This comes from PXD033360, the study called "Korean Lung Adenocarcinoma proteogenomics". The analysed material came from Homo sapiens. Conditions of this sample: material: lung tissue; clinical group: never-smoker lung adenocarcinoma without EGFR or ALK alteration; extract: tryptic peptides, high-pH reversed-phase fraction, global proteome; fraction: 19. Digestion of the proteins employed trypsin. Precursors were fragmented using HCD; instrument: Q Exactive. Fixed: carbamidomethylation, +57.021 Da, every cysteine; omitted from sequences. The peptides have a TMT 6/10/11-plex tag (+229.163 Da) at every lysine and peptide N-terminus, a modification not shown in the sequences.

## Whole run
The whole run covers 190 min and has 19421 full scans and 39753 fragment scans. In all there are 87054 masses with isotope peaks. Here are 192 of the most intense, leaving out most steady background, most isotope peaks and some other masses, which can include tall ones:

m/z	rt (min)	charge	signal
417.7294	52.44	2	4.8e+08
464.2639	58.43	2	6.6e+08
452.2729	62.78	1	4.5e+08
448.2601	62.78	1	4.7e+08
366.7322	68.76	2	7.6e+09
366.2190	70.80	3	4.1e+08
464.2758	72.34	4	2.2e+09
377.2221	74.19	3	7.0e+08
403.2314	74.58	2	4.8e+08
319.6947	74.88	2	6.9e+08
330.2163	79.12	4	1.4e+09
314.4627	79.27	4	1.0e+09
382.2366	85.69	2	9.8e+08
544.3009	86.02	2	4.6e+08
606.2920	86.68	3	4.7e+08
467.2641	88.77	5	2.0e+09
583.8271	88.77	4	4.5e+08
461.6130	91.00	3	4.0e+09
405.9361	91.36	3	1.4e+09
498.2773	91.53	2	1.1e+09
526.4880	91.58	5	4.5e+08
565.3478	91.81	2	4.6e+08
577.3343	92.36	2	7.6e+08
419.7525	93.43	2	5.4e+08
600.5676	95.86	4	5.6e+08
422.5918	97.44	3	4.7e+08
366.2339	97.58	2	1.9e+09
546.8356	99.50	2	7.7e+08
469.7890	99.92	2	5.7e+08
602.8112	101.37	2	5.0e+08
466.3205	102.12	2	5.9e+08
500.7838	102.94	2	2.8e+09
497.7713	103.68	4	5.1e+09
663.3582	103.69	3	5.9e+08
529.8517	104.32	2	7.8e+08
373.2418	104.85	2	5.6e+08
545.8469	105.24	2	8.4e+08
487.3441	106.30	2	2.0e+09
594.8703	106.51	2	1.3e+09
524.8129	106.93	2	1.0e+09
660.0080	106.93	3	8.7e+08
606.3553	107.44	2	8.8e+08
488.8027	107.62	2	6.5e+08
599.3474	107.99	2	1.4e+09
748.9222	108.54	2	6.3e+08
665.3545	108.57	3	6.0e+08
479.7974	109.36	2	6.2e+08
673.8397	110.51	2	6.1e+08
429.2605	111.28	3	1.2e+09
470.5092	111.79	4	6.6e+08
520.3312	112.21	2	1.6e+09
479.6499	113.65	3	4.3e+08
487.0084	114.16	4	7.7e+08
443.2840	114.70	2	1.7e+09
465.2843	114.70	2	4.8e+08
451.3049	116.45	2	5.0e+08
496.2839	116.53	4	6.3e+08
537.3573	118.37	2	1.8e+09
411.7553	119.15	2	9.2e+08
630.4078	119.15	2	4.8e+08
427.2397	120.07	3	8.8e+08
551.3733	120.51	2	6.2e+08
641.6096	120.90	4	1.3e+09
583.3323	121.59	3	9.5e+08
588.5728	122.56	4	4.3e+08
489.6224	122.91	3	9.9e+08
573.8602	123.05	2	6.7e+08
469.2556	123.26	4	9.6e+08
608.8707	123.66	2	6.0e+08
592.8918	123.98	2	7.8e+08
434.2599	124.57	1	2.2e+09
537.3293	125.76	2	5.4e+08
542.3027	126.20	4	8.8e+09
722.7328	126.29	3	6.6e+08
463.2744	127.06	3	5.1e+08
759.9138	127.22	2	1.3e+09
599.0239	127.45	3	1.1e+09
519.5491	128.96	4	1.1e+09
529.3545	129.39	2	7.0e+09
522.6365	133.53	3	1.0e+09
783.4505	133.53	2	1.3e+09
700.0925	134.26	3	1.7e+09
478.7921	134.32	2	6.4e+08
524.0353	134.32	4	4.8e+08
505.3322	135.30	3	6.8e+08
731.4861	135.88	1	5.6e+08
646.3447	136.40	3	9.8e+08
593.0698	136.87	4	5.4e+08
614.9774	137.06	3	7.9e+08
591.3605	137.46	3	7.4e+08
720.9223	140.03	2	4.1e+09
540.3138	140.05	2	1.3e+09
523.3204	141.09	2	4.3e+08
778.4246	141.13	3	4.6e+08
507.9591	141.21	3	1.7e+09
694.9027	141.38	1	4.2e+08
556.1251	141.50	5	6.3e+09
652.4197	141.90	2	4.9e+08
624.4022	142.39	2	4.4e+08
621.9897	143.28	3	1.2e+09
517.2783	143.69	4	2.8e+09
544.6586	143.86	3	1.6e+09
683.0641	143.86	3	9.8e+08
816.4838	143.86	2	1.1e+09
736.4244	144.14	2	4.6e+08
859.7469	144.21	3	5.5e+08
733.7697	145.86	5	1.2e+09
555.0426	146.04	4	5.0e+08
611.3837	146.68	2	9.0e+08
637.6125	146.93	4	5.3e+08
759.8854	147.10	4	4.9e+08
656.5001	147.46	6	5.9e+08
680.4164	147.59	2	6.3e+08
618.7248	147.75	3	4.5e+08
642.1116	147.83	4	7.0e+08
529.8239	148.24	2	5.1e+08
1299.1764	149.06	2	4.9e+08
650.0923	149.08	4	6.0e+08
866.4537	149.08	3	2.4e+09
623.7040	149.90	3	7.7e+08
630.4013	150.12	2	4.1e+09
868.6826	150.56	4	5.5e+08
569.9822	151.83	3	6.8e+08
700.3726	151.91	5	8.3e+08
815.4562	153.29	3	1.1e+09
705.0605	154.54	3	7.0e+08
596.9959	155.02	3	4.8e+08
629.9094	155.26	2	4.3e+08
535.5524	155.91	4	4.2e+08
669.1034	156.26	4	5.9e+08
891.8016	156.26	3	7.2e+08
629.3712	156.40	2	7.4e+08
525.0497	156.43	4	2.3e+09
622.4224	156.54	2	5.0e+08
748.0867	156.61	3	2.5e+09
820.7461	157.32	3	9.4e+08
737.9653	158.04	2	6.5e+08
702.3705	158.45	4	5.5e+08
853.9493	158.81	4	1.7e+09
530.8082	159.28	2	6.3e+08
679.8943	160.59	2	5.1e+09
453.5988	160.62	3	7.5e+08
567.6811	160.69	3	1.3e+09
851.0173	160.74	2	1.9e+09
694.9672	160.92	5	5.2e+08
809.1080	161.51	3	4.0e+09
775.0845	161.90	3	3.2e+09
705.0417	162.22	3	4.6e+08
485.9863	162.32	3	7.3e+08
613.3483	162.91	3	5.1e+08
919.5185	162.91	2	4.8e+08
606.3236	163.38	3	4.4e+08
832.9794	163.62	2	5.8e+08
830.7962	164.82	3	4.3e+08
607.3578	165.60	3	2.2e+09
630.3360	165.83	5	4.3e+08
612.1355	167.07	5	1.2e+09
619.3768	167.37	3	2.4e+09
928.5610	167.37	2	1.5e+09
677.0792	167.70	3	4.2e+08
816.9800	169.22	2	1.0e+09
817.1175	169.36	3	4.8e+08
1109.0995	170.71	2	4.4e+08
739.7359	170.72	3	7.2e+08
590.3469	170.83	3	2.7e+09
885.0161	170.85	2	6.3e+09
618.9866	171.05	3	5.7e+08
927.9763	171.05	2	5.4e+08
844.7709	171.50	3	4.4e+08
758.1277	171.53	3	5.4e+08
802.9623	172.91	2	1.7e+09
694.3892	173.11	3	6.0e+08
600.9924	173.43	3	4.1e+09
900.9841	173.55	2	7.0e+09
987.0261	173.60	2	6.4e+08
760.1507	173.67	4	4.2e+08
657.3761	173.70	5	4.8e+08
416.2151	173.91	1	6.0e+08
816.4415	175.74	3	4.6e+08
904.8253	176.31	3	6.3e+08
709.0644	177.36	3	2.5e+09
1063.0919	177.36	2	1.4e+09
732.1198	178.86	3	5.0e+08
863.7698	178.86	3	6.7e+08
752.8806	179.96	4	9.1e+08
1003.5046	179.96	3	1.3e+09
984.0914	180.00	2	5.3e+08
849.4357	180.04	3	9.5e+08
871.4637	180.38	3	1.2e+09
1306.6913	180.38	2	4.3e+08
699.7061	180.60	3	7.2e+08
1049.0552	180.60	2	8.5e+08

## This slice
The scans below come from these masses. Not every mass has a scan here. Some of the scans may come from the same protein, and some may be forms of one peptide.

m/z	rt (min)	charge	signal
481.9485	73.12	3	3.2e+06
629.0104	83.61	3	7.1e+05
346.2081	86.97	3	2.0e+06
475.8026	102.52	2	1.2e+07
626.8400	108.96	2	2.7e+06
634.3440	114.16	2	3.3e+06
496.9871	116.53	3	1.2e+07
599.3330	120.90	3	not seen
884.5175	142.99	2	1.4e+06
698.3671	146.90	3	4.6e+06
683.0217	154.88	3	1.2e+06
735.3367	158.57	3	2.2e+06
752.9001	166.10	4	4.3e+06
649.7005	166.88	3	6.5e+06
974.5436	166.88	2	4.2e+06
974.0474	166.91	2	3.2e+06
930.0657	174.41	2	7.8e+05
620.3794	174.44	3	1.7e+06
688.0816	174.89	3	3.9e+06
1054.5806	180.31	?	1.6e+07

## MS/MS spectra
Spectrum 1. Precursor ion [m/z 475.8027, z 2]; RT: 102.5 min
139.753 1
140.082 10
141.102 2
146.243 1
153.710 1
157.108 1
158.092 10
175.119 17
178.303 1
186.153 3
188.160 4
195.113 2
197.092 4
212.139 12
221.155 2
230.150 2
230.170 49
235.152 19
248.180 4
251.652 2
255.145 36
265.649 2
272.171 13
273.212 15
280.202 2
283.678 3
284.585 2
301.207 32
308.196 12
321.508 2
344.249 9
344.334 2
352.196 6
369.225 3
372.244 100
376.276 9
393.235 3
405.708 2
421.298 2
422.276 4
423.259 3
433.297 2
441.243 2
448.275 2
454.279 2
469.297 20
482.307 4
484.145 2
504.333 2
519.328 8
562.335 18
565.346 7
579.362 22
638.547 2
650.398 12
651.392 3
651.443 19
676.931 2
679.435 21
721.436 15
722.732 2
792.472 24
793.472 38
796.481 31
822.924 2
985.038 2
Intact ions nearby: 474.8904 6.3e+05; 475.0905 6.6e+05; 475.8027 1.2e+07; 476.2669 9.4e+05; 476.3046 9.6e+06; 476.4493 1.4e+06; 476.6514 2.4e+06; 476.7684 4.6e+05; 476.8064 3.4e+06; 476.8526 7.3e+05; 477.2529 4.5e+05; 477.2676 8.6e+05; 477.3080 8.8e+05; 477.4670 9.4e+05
Rank 1: AAPPLPR (0.98)
Protein: Isoform 2 of NADH dehydrogenase [ubiquinone] flavoprotein 3, mitochondrial (NDUFV3, P56181-2) (or a close relative)
Peak labels: 175.119 y1 | 272.171 y2 | 482.307 y4 | 579.362 y5 | 650.398 y6 | 301.207 b1 | 372.244 b2 | 469.297 b3 | 679.435 b5 | 157.108 y1-18 | 158.092 y1-17 | 255.145 y2-17 | 562.335 y5-17 | 273.212 a1 | 344.249 a2 | 651.443 a5 | 195.113 int(PP) | 308.196 int(PPL) | 230.170 intact tag

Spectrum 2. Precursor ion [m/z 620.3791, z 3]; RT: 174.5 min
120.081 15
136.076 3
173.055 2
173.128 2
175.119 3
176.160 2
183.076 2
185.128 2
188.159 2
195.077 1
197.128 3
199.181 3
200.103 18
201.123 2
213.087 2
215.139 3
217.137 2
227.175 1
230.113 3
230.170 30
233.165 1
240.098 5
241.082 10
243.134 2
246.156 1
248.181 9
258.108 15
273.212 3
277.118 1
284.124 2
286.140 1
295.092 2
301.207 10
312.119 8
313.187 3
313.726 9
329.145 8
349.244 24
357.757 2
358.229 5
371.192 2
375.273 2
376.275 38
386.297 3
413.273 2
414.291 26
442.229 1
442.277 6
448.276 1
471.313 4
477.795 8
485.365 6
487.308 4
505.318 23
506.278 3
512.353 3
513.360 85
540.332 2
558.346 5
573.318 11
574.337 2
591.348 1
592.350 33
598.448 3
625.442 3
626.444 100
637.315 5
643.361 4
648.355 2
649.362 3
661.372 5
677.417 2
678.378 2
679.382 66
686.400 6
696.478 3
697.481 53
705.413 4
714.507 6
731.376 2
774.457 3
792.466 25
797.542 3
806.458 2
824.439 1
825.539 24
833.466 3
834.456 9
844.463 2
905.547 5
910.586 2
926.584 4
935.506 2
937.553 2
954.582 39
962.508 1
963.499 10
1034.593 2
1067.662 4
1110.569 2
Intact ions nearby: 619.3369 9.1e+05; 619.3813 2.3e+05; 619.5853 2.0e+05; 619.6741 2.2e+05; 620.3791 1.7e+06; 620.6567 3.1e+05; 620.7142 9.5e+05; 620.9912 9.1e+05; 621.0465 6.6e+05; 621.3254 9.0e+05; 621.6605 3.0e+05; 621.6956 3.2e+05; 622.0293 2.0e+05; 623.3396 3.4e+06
Rank 1: ALVIAQELLSSEK (0.99)
Protein: FYVE, RhoGEF and PH domain-containing protein 5 (FGD5, Q6ZNL6)
Peak labels: 376.275 y1 | 505.318 y2 | 592.350 y3 | 679.382 y4 | 792.466 y5 | 905.547 y6 | 1034.593 y7 | 301.207 b1 | 414.291 b2 | 513.360 b3 | 626.444 b4 | 697.481 b5 | 825.539 b6 | 954.582 b7 | 1067.662 b8 | 487.308 y2-18 | 574.337 y3-18 | 661.372 y4-18 | 774.457 y5-18 | 573.318 y8-17^2+ | 937.553 b7-17 | 273.212 a1 | 386.297 a2 | 485.365 a3 | 598.448 a4 | 797.542 a6 | 926.584 a7 | 173.128 int(LS-28) | 185.128 int(IA) | 199.181 int(LL-28) | 200.103 int(AQ) | 201.123 int(LS) | 215.139 int(EL-28) | 227.175 int(LL) | 230.113 int(QE-28) | 240.098 int(QE-18) | 243.134 int(EL) | 258.108 int(QE) | 313.187 int(IAQ) | 329.145 int(AQE) | 371.192 int(QEL) | 442.229 int(IAQE) | 230.170 intact tag
Probably mixed in: QLSFEEFIMLM(ox)AR (3+, m/z 620.66): 175.119 y1 | 246.156 y2 | 471.313 b2 | 506.278 y4 | 558.346 b3 | 637.315 y5 | 705.413 b4 | 834.456 b5 | 963.499 b6 | 1110.569 b7

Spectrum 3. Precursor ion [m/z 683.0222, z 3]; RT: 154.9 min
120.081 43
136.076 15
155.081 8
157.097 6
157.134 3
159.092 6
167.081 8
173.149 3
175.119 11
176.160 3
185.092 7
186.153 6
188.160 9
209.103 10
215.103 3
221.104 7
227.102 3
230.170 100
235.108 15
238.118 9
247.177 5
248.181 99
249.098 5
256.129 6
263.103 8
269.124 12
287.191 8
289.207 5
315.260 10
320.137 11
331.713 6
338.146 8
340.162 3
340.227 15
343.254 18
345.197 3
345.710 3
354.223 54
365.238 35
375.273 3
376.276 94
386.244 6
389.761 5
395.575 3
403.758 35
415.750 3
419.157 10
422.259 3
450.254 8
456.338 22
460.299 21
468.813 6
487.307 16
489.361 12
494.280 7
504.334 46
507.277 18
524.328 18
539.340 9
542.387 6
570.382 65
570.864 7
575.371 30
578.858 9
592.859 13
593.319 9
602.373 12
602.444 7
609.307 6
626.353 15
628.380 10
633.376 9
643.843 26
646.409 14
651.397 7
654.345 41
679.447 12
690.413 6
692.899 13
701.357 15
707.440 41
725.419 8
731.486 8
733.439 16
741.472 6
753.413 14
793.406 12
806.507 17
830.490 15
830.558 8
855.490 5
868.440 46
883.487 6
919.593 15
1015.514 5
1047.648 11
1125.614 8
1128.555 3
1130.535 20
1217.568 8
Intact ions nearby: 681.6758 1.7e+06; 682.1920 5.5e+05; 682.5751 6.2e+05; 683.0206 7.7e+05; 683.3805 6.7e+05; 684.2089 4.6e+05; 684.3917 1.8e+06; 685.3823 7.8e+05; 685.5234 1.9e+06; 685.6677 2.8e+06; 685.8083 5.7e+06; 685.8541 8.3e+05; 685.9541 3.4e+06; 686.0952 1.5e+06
Rank 1: GYGFVDFDSPSAAQK (0.99)
Protein: RNA-binding motif, single-stranded-interacting protein 2 (RBMS2, Q15434)
Peak labels: 376.276 y1 | 504.334 y2 | 575.371 y3 | 646.409 y4 | 733.439 y5 | 830.490 y6 | 415.750 y6^2+ | 287.191 b1 | 450.254 b2 | 507.277 b3 | 654.345 b4 | 753.413 b5 | 868.440 b6 | 1015.514 b7 | 1130.535 b8 | 1217.568 b9 | 487.307 y2-17 | 422.259 a2 | 626.353 a4 | 725.419 a5 | 238.118 int(PSA-18) | 256.129 int(PSA) | 120.081 imm(F) | 136.076 imm(Y) | 230.170 intact tag

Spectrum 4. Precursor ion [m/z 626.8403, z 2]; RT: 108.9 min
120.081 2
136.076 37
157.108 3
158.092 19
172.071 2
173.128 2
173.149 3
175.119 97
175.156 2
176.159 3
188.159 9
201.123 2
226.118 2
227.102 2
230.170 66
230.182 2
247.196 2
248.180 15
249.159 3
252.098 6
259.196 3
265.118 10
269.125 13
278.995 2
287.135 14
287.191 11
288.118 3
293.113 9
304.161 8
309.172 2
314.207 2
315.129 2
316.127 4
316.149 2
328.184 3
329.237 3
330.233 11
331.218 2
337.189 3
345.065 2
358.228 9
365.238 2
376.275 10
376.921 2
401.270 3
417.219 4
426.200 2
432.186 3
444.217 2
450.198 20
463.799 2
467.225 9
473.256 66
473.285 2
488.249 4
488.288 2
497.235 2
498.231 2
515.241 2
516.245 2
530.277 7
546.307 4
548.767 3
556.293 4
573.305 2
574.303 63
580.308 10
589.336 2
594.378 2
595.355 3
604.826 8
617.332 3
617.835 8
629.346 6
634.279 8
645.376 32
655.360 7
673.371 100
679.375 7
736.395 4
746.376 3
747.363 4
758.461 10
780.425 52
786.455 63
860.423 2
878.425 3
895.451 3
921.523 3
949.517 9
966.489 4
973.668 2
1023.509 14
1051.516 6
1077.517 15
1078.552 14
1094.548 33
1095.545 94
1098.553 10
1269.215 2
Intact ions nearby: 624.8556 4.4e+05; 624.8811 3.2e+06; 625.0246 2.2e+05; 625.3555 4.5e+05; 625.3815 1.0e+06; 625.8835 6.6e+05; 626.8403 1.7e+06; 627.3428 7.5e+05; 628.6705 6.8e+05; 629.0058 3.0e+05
Rank 1: GADTVIYER (0.99)
Protein: Phospholipid-transporting ATPase IC (ATP8B1, O43520)
Peak labels: 175.119 y1 | 304.161 y2 | 467.225 y3 | 580.308 y4 | 679.375 y5 | 780.425 y6 | 895.451 y7 | 966.489 y8 | 287.191 b1 | 358.228 b2 | 473.256 b3 | 574.303 b4 | 673.371 b5 | 786.455 b6 | 949.517 b7 | 1078.552 b8 | 157.108 y1-18 | 158.092 y1-17 | 287.135 y2-17 | 450.198 y3-17 | 878.425 y7-17 | 556.293 b4-18 | 655.360 b5-18 | 259.196 a1 | 330.233 a2 | 546.307 a4 | 645.376 a5 | 758.461 a6 | 921.523 a7 | 617.835 prec-18^2+ | 173.128 int(TV-28) | 201.123 int(TV) | 265.118 int(YE-28) | 288.118 int(ADT) | 293.113 int(YE) | 314.207 int(TVI) | 316.149 int(DTV) | 136.076 imm(Y) | 230.170 intact tag

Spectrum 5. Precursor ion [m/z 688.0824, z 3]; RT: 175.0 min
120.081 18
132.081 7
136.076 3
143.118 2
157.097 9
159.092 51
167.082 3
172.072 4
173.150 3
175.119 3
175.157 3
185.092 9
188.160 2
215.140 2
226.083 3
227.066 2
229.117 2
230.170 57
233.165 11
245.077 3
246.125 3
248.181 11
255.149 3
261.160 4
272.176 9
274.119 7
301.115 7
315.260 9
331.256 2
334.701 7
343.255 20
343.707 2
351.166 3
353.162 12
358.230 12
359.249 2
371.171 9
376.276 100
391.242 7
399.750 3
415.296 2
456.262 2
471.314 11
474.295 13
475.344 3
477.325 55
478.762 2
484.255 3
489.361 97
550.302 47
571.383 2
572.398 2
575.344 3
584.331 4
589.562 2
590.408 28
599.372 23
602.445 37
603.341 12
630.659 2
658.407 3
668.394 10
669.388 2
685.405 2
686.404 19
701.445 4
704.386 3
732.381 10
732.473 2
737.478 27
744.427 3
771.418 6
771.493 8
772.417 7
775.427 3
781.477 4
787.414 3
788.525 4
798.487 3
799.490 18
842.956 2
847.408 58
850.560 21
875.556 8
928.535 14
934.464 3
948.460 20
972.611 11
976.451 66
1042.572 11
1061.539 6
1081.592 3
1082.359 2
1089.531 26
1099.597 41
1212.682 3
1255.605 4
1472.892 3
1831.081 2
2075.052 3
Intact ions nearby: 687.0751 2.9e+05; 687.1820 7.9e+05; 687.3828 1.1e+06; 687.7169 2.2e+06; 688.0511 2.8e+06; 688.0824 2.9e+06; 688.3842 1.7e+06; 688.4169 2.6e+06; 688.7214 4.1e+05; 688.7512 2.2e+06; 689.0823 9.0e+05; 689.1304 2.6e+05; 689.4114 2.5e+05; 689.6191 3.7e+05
Rank 1: QIQSLENGILFLTK (0.99)
Protein: PAN2-PAN3 deadenylation complex catalytic subunit PAN2 (PAN2, Q504Q3)
Peak labels: 376.276 y1 | 477.325 y2 | 590.408 y3 | 737.478 y4 | 850.560 y5 | 358.230 b1 | 471.314 b2 | 599.372 b3 | 686.404 b4 | 799.490 b5 | 928.535 b6 | 1042.572 b7 | 1099.597 b8 | 1212.682 b9 | 359.249 y1-17 | 572.398 y3-18 | 668.394 b4-18 | 781.477 b5-18 | 1081.592 b8-18 | 571.383 a3 | 658.407 a4 | 771.493 a5 | 301.115 int(ENG) | 120.081 imm(F) | 230.170 intact tag

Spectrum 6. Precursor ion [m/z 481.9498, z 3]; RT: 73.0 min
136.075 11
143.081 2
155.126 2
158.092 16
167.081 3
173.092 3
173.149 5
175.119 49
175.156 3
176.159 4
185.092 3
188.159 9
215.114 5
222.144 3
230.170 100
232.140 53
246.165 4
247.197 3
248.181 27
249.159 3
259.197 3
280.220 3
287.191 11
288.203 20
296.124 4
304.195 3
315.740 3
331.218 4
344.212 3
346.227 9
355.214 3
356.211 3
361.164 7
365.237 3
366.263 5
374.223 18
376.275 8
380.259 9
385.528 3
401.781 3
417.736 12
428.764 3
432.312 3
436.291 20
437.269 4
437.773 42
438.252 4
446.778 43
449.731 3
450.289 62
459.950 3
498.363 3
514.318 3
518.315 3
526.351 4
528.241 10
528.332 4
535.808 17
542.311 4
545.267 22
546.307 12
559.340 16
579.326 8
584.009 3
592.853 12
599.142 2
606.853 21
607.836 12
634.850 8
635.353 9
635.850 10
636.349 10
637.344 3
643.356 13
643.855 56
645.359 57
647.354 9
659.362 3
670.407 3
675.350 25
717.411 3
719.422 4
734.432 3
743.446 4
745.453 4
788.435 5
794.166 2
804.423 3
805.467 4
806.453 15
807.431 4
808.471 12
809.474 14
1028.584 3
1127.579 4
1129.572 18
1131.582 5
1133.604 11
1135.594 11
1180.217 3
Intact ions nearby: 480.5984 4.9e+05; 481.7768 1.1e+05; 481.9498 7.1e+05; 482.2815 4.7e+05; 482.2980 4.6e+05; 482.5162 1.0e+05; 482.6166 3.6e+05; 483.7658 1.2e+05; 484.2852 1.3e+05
Rank 1: GSPAKPSEGR (0.95)
Protein: Isoform 2 of NADH dehydrogenase [ubiquinone] flavoprotein 3, mitochondrial (NDUFV3, P56181-2)
Peak labels: 175.119 y1 | 232.140 y2 | 545.267 y5 | 535.808 y8^2+ | 579.326 y9^2+ | 287.191 b1 | 374.223 b2 | 542.311 b4 | 450.289 b5^2+ | 606.853 b8^2+ | 158.092 y1-17 | 215.114 y2-17 | 528.241 y5-17 | 356.211 b2-18 | 259.197 a1 | 346.227 a2 | 514.318 a4 | 526.351 int(PAK) | 230.170 intact tag

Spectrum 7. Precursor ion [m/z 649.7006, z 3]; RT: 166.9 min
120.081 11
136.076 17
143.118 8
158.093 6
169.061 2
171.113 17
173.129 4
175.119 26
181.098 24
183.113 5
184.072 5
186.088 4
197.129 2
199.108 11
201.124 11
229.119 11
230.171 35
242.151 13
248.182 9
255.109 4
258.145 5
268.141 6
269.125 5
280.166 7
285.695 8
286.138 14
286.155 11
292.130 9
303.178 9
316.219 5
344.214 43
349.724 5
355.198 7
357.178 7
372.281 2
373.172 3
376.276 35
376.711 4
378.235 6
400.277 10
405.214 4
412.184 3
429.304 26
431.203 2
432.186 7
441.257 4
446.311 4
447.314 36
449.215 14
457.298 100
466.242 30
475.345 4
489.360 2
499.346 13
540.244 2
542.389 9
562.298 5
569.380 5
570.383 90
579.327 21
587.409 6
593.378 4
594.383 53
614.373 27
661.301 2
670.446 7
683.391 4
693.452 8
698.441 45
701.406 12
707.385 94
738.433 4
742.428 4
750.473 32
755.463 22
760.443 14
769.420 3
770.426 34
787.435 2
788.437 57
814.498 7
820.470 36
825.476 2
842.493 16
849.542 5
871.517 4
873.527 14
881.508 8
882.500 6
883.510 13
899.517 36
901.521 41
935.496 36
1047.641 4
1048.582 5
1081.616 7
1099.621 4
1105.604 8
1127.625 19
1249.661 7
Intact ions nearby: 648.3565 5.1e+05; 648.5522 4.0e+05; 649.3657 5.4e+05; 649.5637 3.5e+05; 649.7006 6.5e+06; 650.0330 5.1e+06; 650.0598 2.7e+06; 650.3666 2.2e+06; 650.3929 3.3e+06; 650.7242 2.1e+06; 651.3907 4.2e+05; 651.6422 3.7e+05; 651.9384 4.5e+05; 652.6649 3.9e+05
Rank 1: NLLQGSGLDLGAIYQR (0.99)
Protein: Protein mab-21-like 4 (MAB21L4, Q08AI8)
Peak labels: 175.119 y1 | 303.178 y2 | 466.242 y3 | 579.327 y4 | 707.385 y6 | 820.470 y7 | 935.496 y8 | 1048.582 y9 | 1105.604 y10 | 1249.661 y12 | 344.214 b1 | 457.298 b2 | 570.383 b3 | 698.441 b4 | 755.463 b5 | 842.493 b6 | 899.517 b7 | 1127.625 b9 | 158.093 y1-17 | 286.155 y2-17 | 449.215 y3-17 | 562.298 y4-17 | 738.433 b5-17 | 825.476 b6-17 | 881.508 b7-18 | 316.219 a1 | 429.304 a2 | 542.389 a3 | 670.446 a4 | 814.498 a6 | 871.517 a7 | 143.118 int(GL-28) | 171.113 int(GL) | 186.088 int(QG) | 201.124 int(LD-28) | 229.119 int(LD) | 242.151 int(LQ) | 258.145 int(SGL) | 286.138 int(GLD) | 292.130 int(YQ) | 357.178 int(DLGA) | 373.172 int(SGLD) | 405.214 int(IYQ) | 136.076 imm(Y) | 230.171 intact tag

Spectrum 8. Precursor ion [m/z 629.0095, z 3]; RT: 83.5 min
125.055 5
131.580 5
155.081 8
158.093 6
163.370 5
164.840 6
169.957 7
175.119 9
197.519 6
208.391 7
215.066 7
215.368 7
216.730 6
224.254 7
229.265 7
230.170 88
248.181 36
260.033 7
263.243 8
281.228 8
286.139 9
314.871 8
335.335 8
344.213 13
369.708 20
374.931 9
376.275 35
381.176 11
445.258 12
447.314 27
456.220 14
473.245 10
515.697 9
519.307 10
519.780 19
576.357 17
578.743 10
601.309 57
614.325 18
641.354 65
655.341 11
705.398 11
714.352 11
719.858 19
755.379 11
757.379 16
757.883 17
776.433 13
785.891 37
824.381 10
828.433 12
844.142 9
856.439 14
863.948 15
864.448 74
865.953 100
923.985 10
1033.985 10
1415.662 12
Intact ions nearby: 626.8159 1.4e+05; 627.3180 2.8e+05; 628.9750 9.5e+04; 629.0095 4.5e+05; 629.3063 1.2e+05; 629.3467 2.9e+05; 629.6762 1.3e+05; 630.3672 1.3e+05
Rank 1: NTGRPPGEAAEEAK (0.98)
Protein: Headcase protein homolog (HECA, Q9UBI9)
Peak labels: 376.275 y1 | 447.314 y2 | 576.357 y3 | 705.398 y4 | 776.433 y5 | 614.325 y10^2+ | 344.213 b1 | 445.258 b2 | 519.780 b8^2+ | 655.341 b11^2+ | 719.858 b12^2+ | 755.379 b13^2+ | 641.354 b4-17 | 369.708 b5-17^2+ | 381.176 int(PPGE) | 230.170 intact tag

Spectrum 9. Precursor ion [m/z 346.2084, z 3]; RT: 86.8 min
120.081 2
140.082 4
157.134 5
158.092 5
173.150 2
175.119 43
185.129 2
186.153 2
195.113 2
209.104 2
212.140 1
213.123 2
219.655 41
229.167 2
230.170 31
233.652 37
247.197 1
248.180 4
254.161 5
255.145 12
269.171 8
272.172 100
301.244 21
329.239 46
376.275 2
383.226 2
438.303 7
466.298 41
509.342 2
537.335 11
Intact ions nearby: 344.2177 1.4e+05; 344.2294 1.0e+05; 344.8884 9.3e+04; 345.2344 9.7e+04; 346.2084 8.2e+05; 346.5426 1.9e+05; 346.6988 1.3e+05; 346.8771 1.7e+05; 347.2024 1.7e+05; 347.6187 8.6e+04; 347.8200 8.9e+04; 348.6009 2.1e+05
Rank 1: VHALDPR (0.95)
Protein: Protein mab-21-like 4 (MAB21L4, Q08AI8)
Peak labels: 175.119 y1 | 272.172 y2 | 329.239 b1 | 466.298 b2 | 233.652 b2^2+ | 537.335 b3 | 269.171 b3^2+ | 383.226 b5^2+ | 158.092 y1-17 | 254.161 y2-18 | 255.145 y2-17 | 301.244 a1 | 438.303 a2 | 509.342 a3 | 157.134 int(AL-28) | 185.129 int(AL) | 209.104 int(HA) | 230.170 intact tag

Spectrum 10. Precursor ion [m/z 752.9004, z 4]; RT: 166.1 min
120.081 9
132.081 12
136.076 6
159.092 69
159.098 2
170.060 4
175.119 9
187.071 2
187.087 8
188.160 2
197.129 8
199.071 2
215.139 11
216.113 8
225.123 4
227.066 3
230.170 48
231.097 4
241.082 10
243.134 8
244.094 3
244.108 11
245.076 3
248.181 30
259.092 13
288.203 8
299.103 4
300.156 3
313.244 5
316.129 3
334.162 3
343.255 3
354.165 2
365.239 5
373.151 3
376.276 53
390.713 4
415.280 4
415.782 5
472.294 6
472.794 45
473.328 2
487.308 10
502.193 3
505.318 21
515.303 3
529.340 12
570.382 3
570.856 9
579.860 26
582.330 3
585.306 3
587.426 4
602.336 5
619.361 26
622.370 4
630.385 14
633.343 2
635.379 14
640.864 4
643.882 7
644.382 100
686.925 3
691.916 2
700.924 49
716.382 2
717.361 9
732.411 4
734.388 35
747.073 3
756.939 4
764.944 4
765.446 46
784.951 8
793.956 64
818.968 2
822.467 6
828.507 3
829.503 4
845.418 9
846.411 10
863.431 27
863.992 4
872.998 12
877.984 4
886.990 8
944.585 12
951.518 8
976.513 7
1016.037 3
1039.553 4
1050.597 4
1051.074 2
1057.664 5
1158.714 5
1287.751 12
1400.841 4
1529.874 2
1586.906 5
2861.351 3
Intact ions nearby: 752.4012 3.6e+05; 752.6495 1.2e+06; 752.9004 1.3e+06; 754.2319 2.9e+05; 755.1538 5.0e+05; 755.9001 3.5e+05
Rank 1: KIEDLTELEGWEELEDNEK at M+2 (0.99)
Protein: DNA ligase 3 (LIG3, P49916)
Peak labels: 376.276 y1 | 505.318 y2 | 619.361 y3 | 734.388 y4 | 863.431 y5 | 976.513 y6 | 587.426 b1 | 415.280 b3^2+ | 944.585 b4 | 472.794 b4^2+ | 1057.664 b5 | 529.340 b5^2+ | 1158.714 b6 | 579.860 b6^2+ | 1287.751 b7 | 644.382 b7^2+ | 1400.841 b8 | 700.924 b8^2+ | 1529.874 b9 | 765.446 b9^2+ | 1586.906 b10 | 793.956 b10^2+ | 886.990 b11^2+ | 951.518 b12^2+ | 1016.037 b13^2+ | 487.308 y2-18 | 602.336 y3-17 | 716.382 y4-18 | 717.361 y4-17 | 845.418 y5-18 | 846.411 y5-17 | 570.856 b6-18^2+ | 635.379 b7-18^2+ | 691.916 b8-18^2+ | 784.951 b10-18^2+ | 877.984 b11-18^2+ | 187.071 int(EG) | 197.129 int(LT-18) | 215.139 int(LT) | 216.113 int(GW-28) | 225.123 int(IE-18) | 227.066 int(ED-18) | 231.097 int(TE) | 241.082 int(EE-18) | 243.134 int(IE) | 244.094 int(NE) | 244.108 int(GW) | 245.076 int(ED) | 259.092 int(EE) | 300.156 int(LEG) | 316.129 int(WE) | 373.151 int(EGW) | 502.193 int(EGWE) | 159.092 imm(W) | 230.170 intact tag | 415.782 b3^2+ isotope

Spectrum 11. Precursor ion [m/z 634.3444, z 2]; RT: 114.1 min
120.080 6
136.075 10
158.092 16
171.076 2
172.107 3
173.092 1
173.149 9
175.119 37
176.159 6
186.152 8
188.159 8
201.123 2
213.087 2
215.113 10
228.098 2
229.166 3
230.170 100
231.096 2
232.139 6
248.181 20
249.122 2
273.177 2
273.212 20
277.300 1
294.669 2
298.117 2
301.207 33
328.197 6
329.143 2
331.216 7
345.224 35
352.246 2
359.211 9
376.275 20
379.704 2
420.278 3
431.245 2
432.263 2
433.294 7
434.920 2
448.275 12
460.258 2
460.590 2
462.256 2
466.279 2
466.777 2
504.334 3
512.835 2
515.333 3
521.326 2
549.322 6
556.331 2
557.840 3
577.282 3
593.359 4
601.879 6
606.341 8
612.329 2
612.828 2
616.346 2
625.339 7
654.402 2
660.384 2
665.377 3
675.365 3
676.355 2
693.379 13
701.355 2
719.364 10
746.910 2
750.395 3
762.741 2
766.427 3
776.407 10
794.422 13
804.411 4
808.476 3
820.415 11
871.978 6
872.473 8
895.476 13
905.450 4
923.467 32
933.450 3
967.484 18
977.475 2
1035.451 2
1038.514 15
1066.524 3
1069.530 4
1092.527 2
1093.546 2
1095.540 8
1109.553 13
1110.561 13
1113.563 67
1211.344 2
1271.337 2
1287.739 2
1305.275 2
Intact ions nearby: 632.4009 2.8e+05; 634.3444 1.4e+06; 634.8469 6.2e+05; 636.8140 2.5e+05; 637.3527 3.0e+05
Rank 1: AFTGSTEIGR (0.99)
Protein: Aldehyde dehydrogenase, mitochondrial (ALDH2, P05091)
Peak labels: 175.119 y1 | 232.139 y2 | 345.224 y3 | 719.364 y7 | 820.415 y8 | 967.484 y9 | 301.207 b1 | 448.275 b2 | 549.322 b3 | 606.341 b4 | 693.379 b5 | 794.422 b6 | 923.467 b7 | 158.092 y1-17 | 215.113 y2-17 | 328.197 y3-17 | 701.355 y7-18 | 675.365 b5-18 | 776.407 b6-18 | 905.450 b7-18 | 273.212 a1 | 420.278 a2 | 521.326 a3 | 665.377 a5 | 766.427 a6 | 895.476 a7 | 625.339 prec-18^2+ | 213.087 int(TE-18) | 231.096 int(TE) | 249.122 int(FT) | 120.080 imm(F) | 230.170 intact tag

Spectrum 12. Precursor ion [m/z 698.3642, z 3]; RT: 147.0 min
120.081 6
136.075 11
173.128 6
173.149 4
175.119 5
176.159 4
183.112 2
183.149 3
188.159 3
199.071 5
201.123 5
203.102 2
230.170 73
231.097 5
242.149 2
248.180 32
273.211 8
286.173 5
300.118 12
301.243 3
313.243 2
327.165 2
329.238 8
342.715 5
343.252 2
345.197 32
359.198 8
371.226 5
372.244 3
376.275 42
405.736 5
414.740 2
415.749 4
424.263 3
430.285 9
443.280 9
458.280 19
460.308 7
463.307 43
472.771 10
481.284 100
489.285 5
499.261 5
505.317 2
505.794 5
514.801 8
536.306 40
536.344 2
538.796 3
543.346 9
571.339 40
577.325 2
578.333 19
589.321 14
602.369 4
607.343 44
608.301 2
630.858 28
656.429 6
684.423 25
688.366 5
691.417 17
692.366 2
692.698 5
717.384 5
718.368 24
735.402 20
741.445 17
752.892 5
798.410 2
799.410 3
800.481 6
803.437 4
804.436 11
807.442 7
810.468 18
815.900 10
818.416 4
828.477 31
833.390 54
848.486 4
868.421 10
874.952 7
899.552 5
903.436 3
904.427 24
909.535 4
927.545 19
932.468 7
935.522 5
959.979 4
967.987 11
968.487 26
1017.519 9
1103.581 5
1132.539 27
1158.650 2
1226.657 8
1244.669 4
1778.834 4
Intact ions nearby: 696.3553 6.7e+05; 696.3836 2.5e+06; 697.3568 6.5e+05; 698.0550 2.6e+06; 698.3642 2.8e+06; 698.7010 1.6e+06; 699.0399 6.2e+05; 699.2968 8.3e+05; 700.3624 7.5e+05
Rank 1: DIMEDAIDNRLDSK (0.90)
Protein: Syntaxin-binding protein 3 (STXBP3, O00186)
Peak labels: 376.275 y1 | 463.307 y2 | 578.333 y3 | 691.417 y4 | 424.263 y5^2+ | 481.284 y6^2+ | 538.796 y7^2+ | 630.858 y9^2+ | 688.366 y10^2+ | 752.892 y11^2+ | 818.416 y12^2+ | 874.952 y13^2+ | 345.197 b1 | 458.280 b2 | 589.321 b3 | 718.368 b4 | 833.390 b5 | 904.427 b6 | 1017.519 b7 | 1132.539 b8 | 815.900 b12^2+ | 415.749 y5-17^2+ | 472.771 y6-17^2+ | 430.285 a2 | 692.366 prec-18^3+ | 692.698 prec-17^3+ | 499.261 int(IDNR) | 230.170 intact tag

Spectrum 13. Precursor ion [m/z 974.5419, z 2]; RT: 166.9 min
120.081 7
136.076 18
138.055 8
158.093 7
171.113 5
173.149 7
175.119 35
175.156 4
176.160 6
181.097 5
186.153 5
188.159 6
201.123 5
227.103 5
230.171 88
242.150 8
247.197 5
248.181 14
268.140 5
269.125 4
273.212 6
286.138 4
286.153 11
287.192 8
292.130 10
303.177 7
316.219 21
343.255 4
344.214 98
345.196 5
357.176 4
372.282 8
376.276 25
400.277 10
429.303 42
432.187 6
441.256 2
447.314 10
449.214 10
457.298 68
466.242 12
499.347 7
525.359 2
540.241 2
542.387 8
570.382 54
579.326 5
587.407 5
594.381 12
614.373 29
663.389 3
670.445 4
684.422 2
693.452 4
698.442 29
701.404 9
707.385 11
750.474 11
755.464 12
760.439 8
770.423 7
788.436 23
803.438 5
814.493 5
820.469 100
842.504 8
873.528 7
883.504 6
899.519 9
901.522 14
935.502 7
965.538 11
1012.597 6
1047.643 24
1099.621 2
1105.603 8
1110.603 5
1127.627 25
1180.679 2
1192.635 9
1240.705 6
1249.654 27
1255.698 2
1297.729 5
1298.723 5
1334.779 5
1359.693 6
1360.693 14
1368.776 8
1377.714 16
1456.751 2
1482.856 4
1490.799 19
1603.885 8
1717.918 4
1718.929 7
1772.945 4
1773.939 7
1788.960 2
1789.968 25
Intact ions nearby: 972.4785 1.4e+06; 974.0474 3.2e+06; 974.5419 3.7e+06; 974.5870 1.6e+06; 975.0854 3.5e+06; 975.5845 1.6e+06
Rank 1: NLLQGSGLDLGAIYQR at M+1 (0.90)
Protein: Protein mab-21-like 4 (MAB21L4, Q08AI8)
Peak labels: 175.119 y1 | 303.177 y2 | 466.242 y3 | 579.326 y4 | 707.385 y6 | 820.469 y7 | 935.502 y8 | 1105.603 y10 | 1192.635 y11 | 1249.654 y12 | 1377.714 y13 | 1490.799 y14 | 1603.885 y15 | 344.214 b1 | 457.298 b2 | 570.382 b3 | 698.442 b4 | 755.464 b5 | 899.519 b7 | 1012.597 b8 | 1127.627 b9 | 1240.705 b10 | 1297.729 b11 | 1368.776 b12 | 158.093 y1-17 | 286.153 y2-17 | 449.214 y3-17 | 803.438 y7-17 | 1359.693 y13-18 | 1360.693 y13-17 | 1110.603 b9-17 | 316.219 a1 | 429.303 a2 | 542.387 a3 | 670.445 a4 | 965.538 prec-17^2+ | 171.113 int(GL) | 242.150 int(LQ) | 292.130 int(YQ) | 357.176 int(DLGA) | 136.076 imm(Y) | 230.171 intact tag | 1298.723 b11 isotope

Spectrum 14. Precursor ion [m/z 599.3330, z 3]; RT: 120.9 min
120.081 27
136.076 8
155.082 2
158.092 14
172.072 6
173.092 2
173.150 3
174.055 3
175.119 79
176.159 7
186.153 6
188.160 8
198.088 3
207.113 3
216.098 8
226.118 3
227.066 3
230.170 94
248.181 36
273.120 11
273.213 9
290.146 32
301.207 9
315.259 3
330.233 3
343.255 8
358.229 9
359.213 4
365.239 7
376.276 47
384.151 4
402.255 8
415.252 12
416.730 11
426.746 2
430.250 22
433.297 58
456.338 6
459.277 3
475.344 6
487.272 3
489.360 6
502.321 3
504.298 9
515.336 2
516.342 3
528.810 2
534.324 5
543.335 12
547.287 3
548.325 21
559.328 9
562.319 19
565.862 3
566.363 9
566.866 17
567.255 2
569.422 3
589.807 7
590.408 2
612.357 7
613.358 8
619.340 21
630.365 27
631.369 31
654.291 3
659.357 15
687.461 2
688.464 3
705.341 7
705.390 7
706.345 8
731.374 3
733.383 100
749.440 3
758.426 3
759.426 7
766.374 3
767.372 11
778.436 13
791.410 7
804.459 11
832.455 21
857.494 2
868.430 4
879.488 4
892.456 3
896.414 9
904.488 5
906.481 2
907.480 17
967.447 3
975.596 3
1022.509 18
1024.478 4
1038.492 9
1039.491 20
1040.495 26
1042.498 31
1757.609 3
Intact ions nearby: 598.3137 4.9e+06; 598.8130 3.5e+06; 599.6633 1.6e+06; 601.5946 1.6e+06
Rank 1: no reliable match

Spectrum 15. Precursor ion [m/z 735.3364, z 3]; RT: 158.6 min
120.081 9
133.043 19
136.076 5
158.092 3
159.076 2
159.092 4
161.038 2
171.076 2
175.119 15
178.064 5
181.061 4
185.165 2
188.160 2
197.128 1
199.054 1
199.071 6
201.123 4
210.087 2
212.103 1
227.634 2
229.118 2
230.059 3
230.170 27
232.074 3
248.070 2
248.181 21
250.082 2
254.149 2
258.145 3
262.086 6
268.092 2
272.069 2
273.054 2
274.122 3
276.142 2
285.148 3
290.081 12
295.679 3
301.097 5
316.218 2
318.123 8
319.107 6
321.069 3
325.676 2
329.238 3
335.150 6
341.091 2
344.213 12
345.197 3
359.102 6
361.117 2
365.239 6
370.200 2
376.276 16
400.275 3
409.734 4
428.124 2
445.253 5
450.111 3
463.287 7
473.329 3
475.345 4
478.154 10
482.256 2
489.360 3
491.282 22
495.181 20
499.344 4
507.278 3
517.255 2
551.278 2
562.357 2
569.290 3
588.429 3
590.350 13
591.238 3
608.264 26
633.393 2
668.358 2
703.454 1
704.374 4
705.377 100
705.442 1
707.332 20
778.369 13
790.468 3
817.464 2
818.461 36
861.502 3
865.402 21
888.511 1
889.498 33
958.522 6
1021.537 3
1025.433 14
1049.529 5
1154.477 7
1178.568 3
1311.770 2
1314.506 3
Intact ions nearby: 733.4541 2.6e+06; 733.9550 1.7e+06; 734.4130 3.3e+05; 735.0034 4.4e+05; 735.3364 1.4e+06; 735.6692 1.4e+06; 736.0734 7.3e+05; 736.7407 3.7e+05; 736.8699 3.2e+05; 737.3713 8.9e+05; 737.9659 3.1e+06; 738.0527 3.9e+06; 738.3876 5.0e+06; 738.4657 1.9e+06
Rank 1: NFVDLACECSAVICCR at M+1 (0.99)
Protein: Phospholipid-transporting ATPase IC (ATP8B1, O43520)
Peak labels: 175.119 y1 | 335.150 y2 | 495.181 y3 | 608.264 y4 | 707.332 y5 | 778.369 y6 | 865.402 y7 | 1025.433 y8 | 1154.477 y9 | 1314.506 y10 | 344.213 b1 | 491.282 b2 | 590.350 b3 | 705.377 b4 | 818.461 b5 | 889.498 b6 | 1049.529 b7 | 1178.568 b8 | 158.092 y1-17 | 318.123 y2-17 | 478.154 y3-17 | 591.238 y4-17 | 316.218 a1 | 463.287 a2 | 562.357 a3 | 790.468 a5 | 861.502 a6 | 1021.537 a7 | 159.076 int(SA) | 201.123 int(DL-28) | 229.118 int(DL) | 230.059 int(CS-18) | 232.074 int(AC) | 248.070 int(CS) | 258.145 int(SAV) | 262.086 int(CE-28) | 272.069 int(CE-18) | 274.122 int(IC) | 290.081 int(CE) | 301.097 int(CSA-18) | 319.107 int(CSA) | 321.069 int(CC) | 361.117 int(ACE) | 450.111 int(CEC) | 120.081 imm(F) | 133.043 imm(C(cam)) | 230.170 intact tag

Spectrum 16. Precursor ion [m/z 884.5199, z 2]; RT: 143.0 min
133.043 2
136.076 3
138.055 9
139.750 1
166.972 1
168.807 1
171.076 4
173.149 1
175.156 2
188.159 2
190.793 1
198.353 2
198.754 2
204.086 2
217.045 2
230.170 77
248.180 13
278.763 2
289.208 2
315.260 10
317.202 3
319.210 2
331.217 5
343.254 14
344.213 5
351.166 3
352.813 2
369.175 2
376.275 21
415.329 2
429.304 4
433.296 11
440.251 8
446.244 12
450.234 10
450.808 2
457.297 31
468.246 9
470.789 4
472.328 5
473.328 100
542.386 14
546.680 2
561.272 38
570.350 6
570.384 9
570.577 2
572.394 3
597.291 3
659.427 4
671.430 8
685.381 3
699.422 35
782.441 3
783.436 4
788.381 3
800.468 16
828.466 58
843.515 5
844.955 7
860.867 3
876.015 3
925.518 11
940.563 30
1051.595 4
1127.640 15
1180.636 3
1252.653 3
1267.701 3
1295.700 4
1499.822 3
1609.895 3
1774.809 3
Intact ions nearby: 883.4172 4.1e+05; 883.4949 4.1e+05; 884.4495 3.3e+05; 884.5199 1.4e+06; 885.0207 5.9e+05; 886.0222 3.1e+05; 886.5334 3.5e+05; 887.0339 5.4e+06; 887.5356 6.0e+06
Rank 1: LNLEEPPSSVPK (0.99)
Protein: Receptor-interacting serine/threonine-protein kinase 3 (RIPK3, Q9Y572)
Peak labels: 376.275 y1 | 473.328 y2 | 572.394 y3 | 659.427 y4 | 843.515 y6 | 940.563 y7 | 470.789 y7^2+ | 343.254 b1 | 457.297 b2 | 570.384 b3 | 699.422 b4 | 828.466 b5 | 925.518 b6 | 1295.700 b10 | 1051.595 y8-18 | 1180.636 y9-18 | 315.260 a1 | 429.304 a2 | 542.386 a3 | 671.430 a4 | 800.468 a5 | 1267.701 a10 | 369.175 int(PPSS) | 468.246 int(PPSSV) | 230.170 intact tag

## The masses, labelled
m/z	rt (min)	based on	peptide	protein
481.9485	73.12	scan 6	GSPAKPSEGR	NDUFV3
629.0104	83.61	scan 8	NTGRPPGEAAEEAK	HECA
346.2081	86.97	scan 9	VHALDPR	MAB21L4
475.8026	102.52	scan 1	AAPPLPR	NDUFV3 (or a close relative)
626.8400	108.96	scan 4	GADTVIYER	ATP8B1
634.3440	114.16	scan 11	AFTGSTEIGR	ALDH2
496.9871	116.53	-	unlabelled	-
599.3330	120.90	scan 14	unlabelled	-
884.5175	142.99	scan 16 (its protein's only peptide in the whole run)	LNLEEPPSSVPK	RIPK3 (rests on one peptide)
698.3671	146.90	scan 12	DIMEDAIDNRLDSK	STXBP3
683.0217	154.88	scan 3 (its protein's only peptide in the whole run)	GYGFVDFDSPSAAQK	RBMS2 (rests on one peptide)
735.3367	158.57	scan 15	NFVDLACECSAVICCR at M+1	ATP8B1
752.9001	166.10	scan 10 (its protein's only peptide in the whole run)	KIEDLTELEGWEELEDNEK at M+2	LIG3 (rests on one peptide)
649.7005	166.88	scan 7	NLLQGSGLDLGAIYQR	MAB21L4
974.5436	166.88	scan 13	NLLQGSGLDLGAIYQR at M+1	MAB21L4
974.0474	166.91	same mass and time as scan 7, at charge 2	NLLQGSGLDLGAIYQR	MAB21L4
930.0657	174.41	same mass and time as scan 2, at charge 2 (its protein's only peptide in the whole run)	ALVIAQELLSSEK	FGD5 (rests on one peptide)
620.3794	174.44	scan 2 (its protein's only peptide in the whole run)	ALVIAQELLSSEK	FGD5 (rests on one peptide)
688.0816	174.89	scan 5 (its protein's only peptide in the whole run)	QIQSLENGILFLTK	PAN2 (rests on one peptide)
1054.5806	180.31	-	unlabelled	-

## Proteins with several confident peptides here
- Scans 1 and 6: 2 peptides of Isoform 2 of NADH dehydrogenase [ubiquinone] flavoprotein 3, mitochondrial (NDUFV3, P56181-2). These scans cover residues 231-240 and 345-351 of its 473 residues. 1 of the peptides could also come from a close relative.
- Scans 4 and 15: 2 peptides of Phospholipid-transporting ATPase IC (ATP8B1, O43520). These scans cover residues 620-628 and 852-867 of its 1251 residues.
- Scans 7, 9 and 13: 2 peptides of Protein mab-21-like 4 (MAB21L4, Q08AI8). These scans cover residues 50-56 and 346-361 of its 447 residues.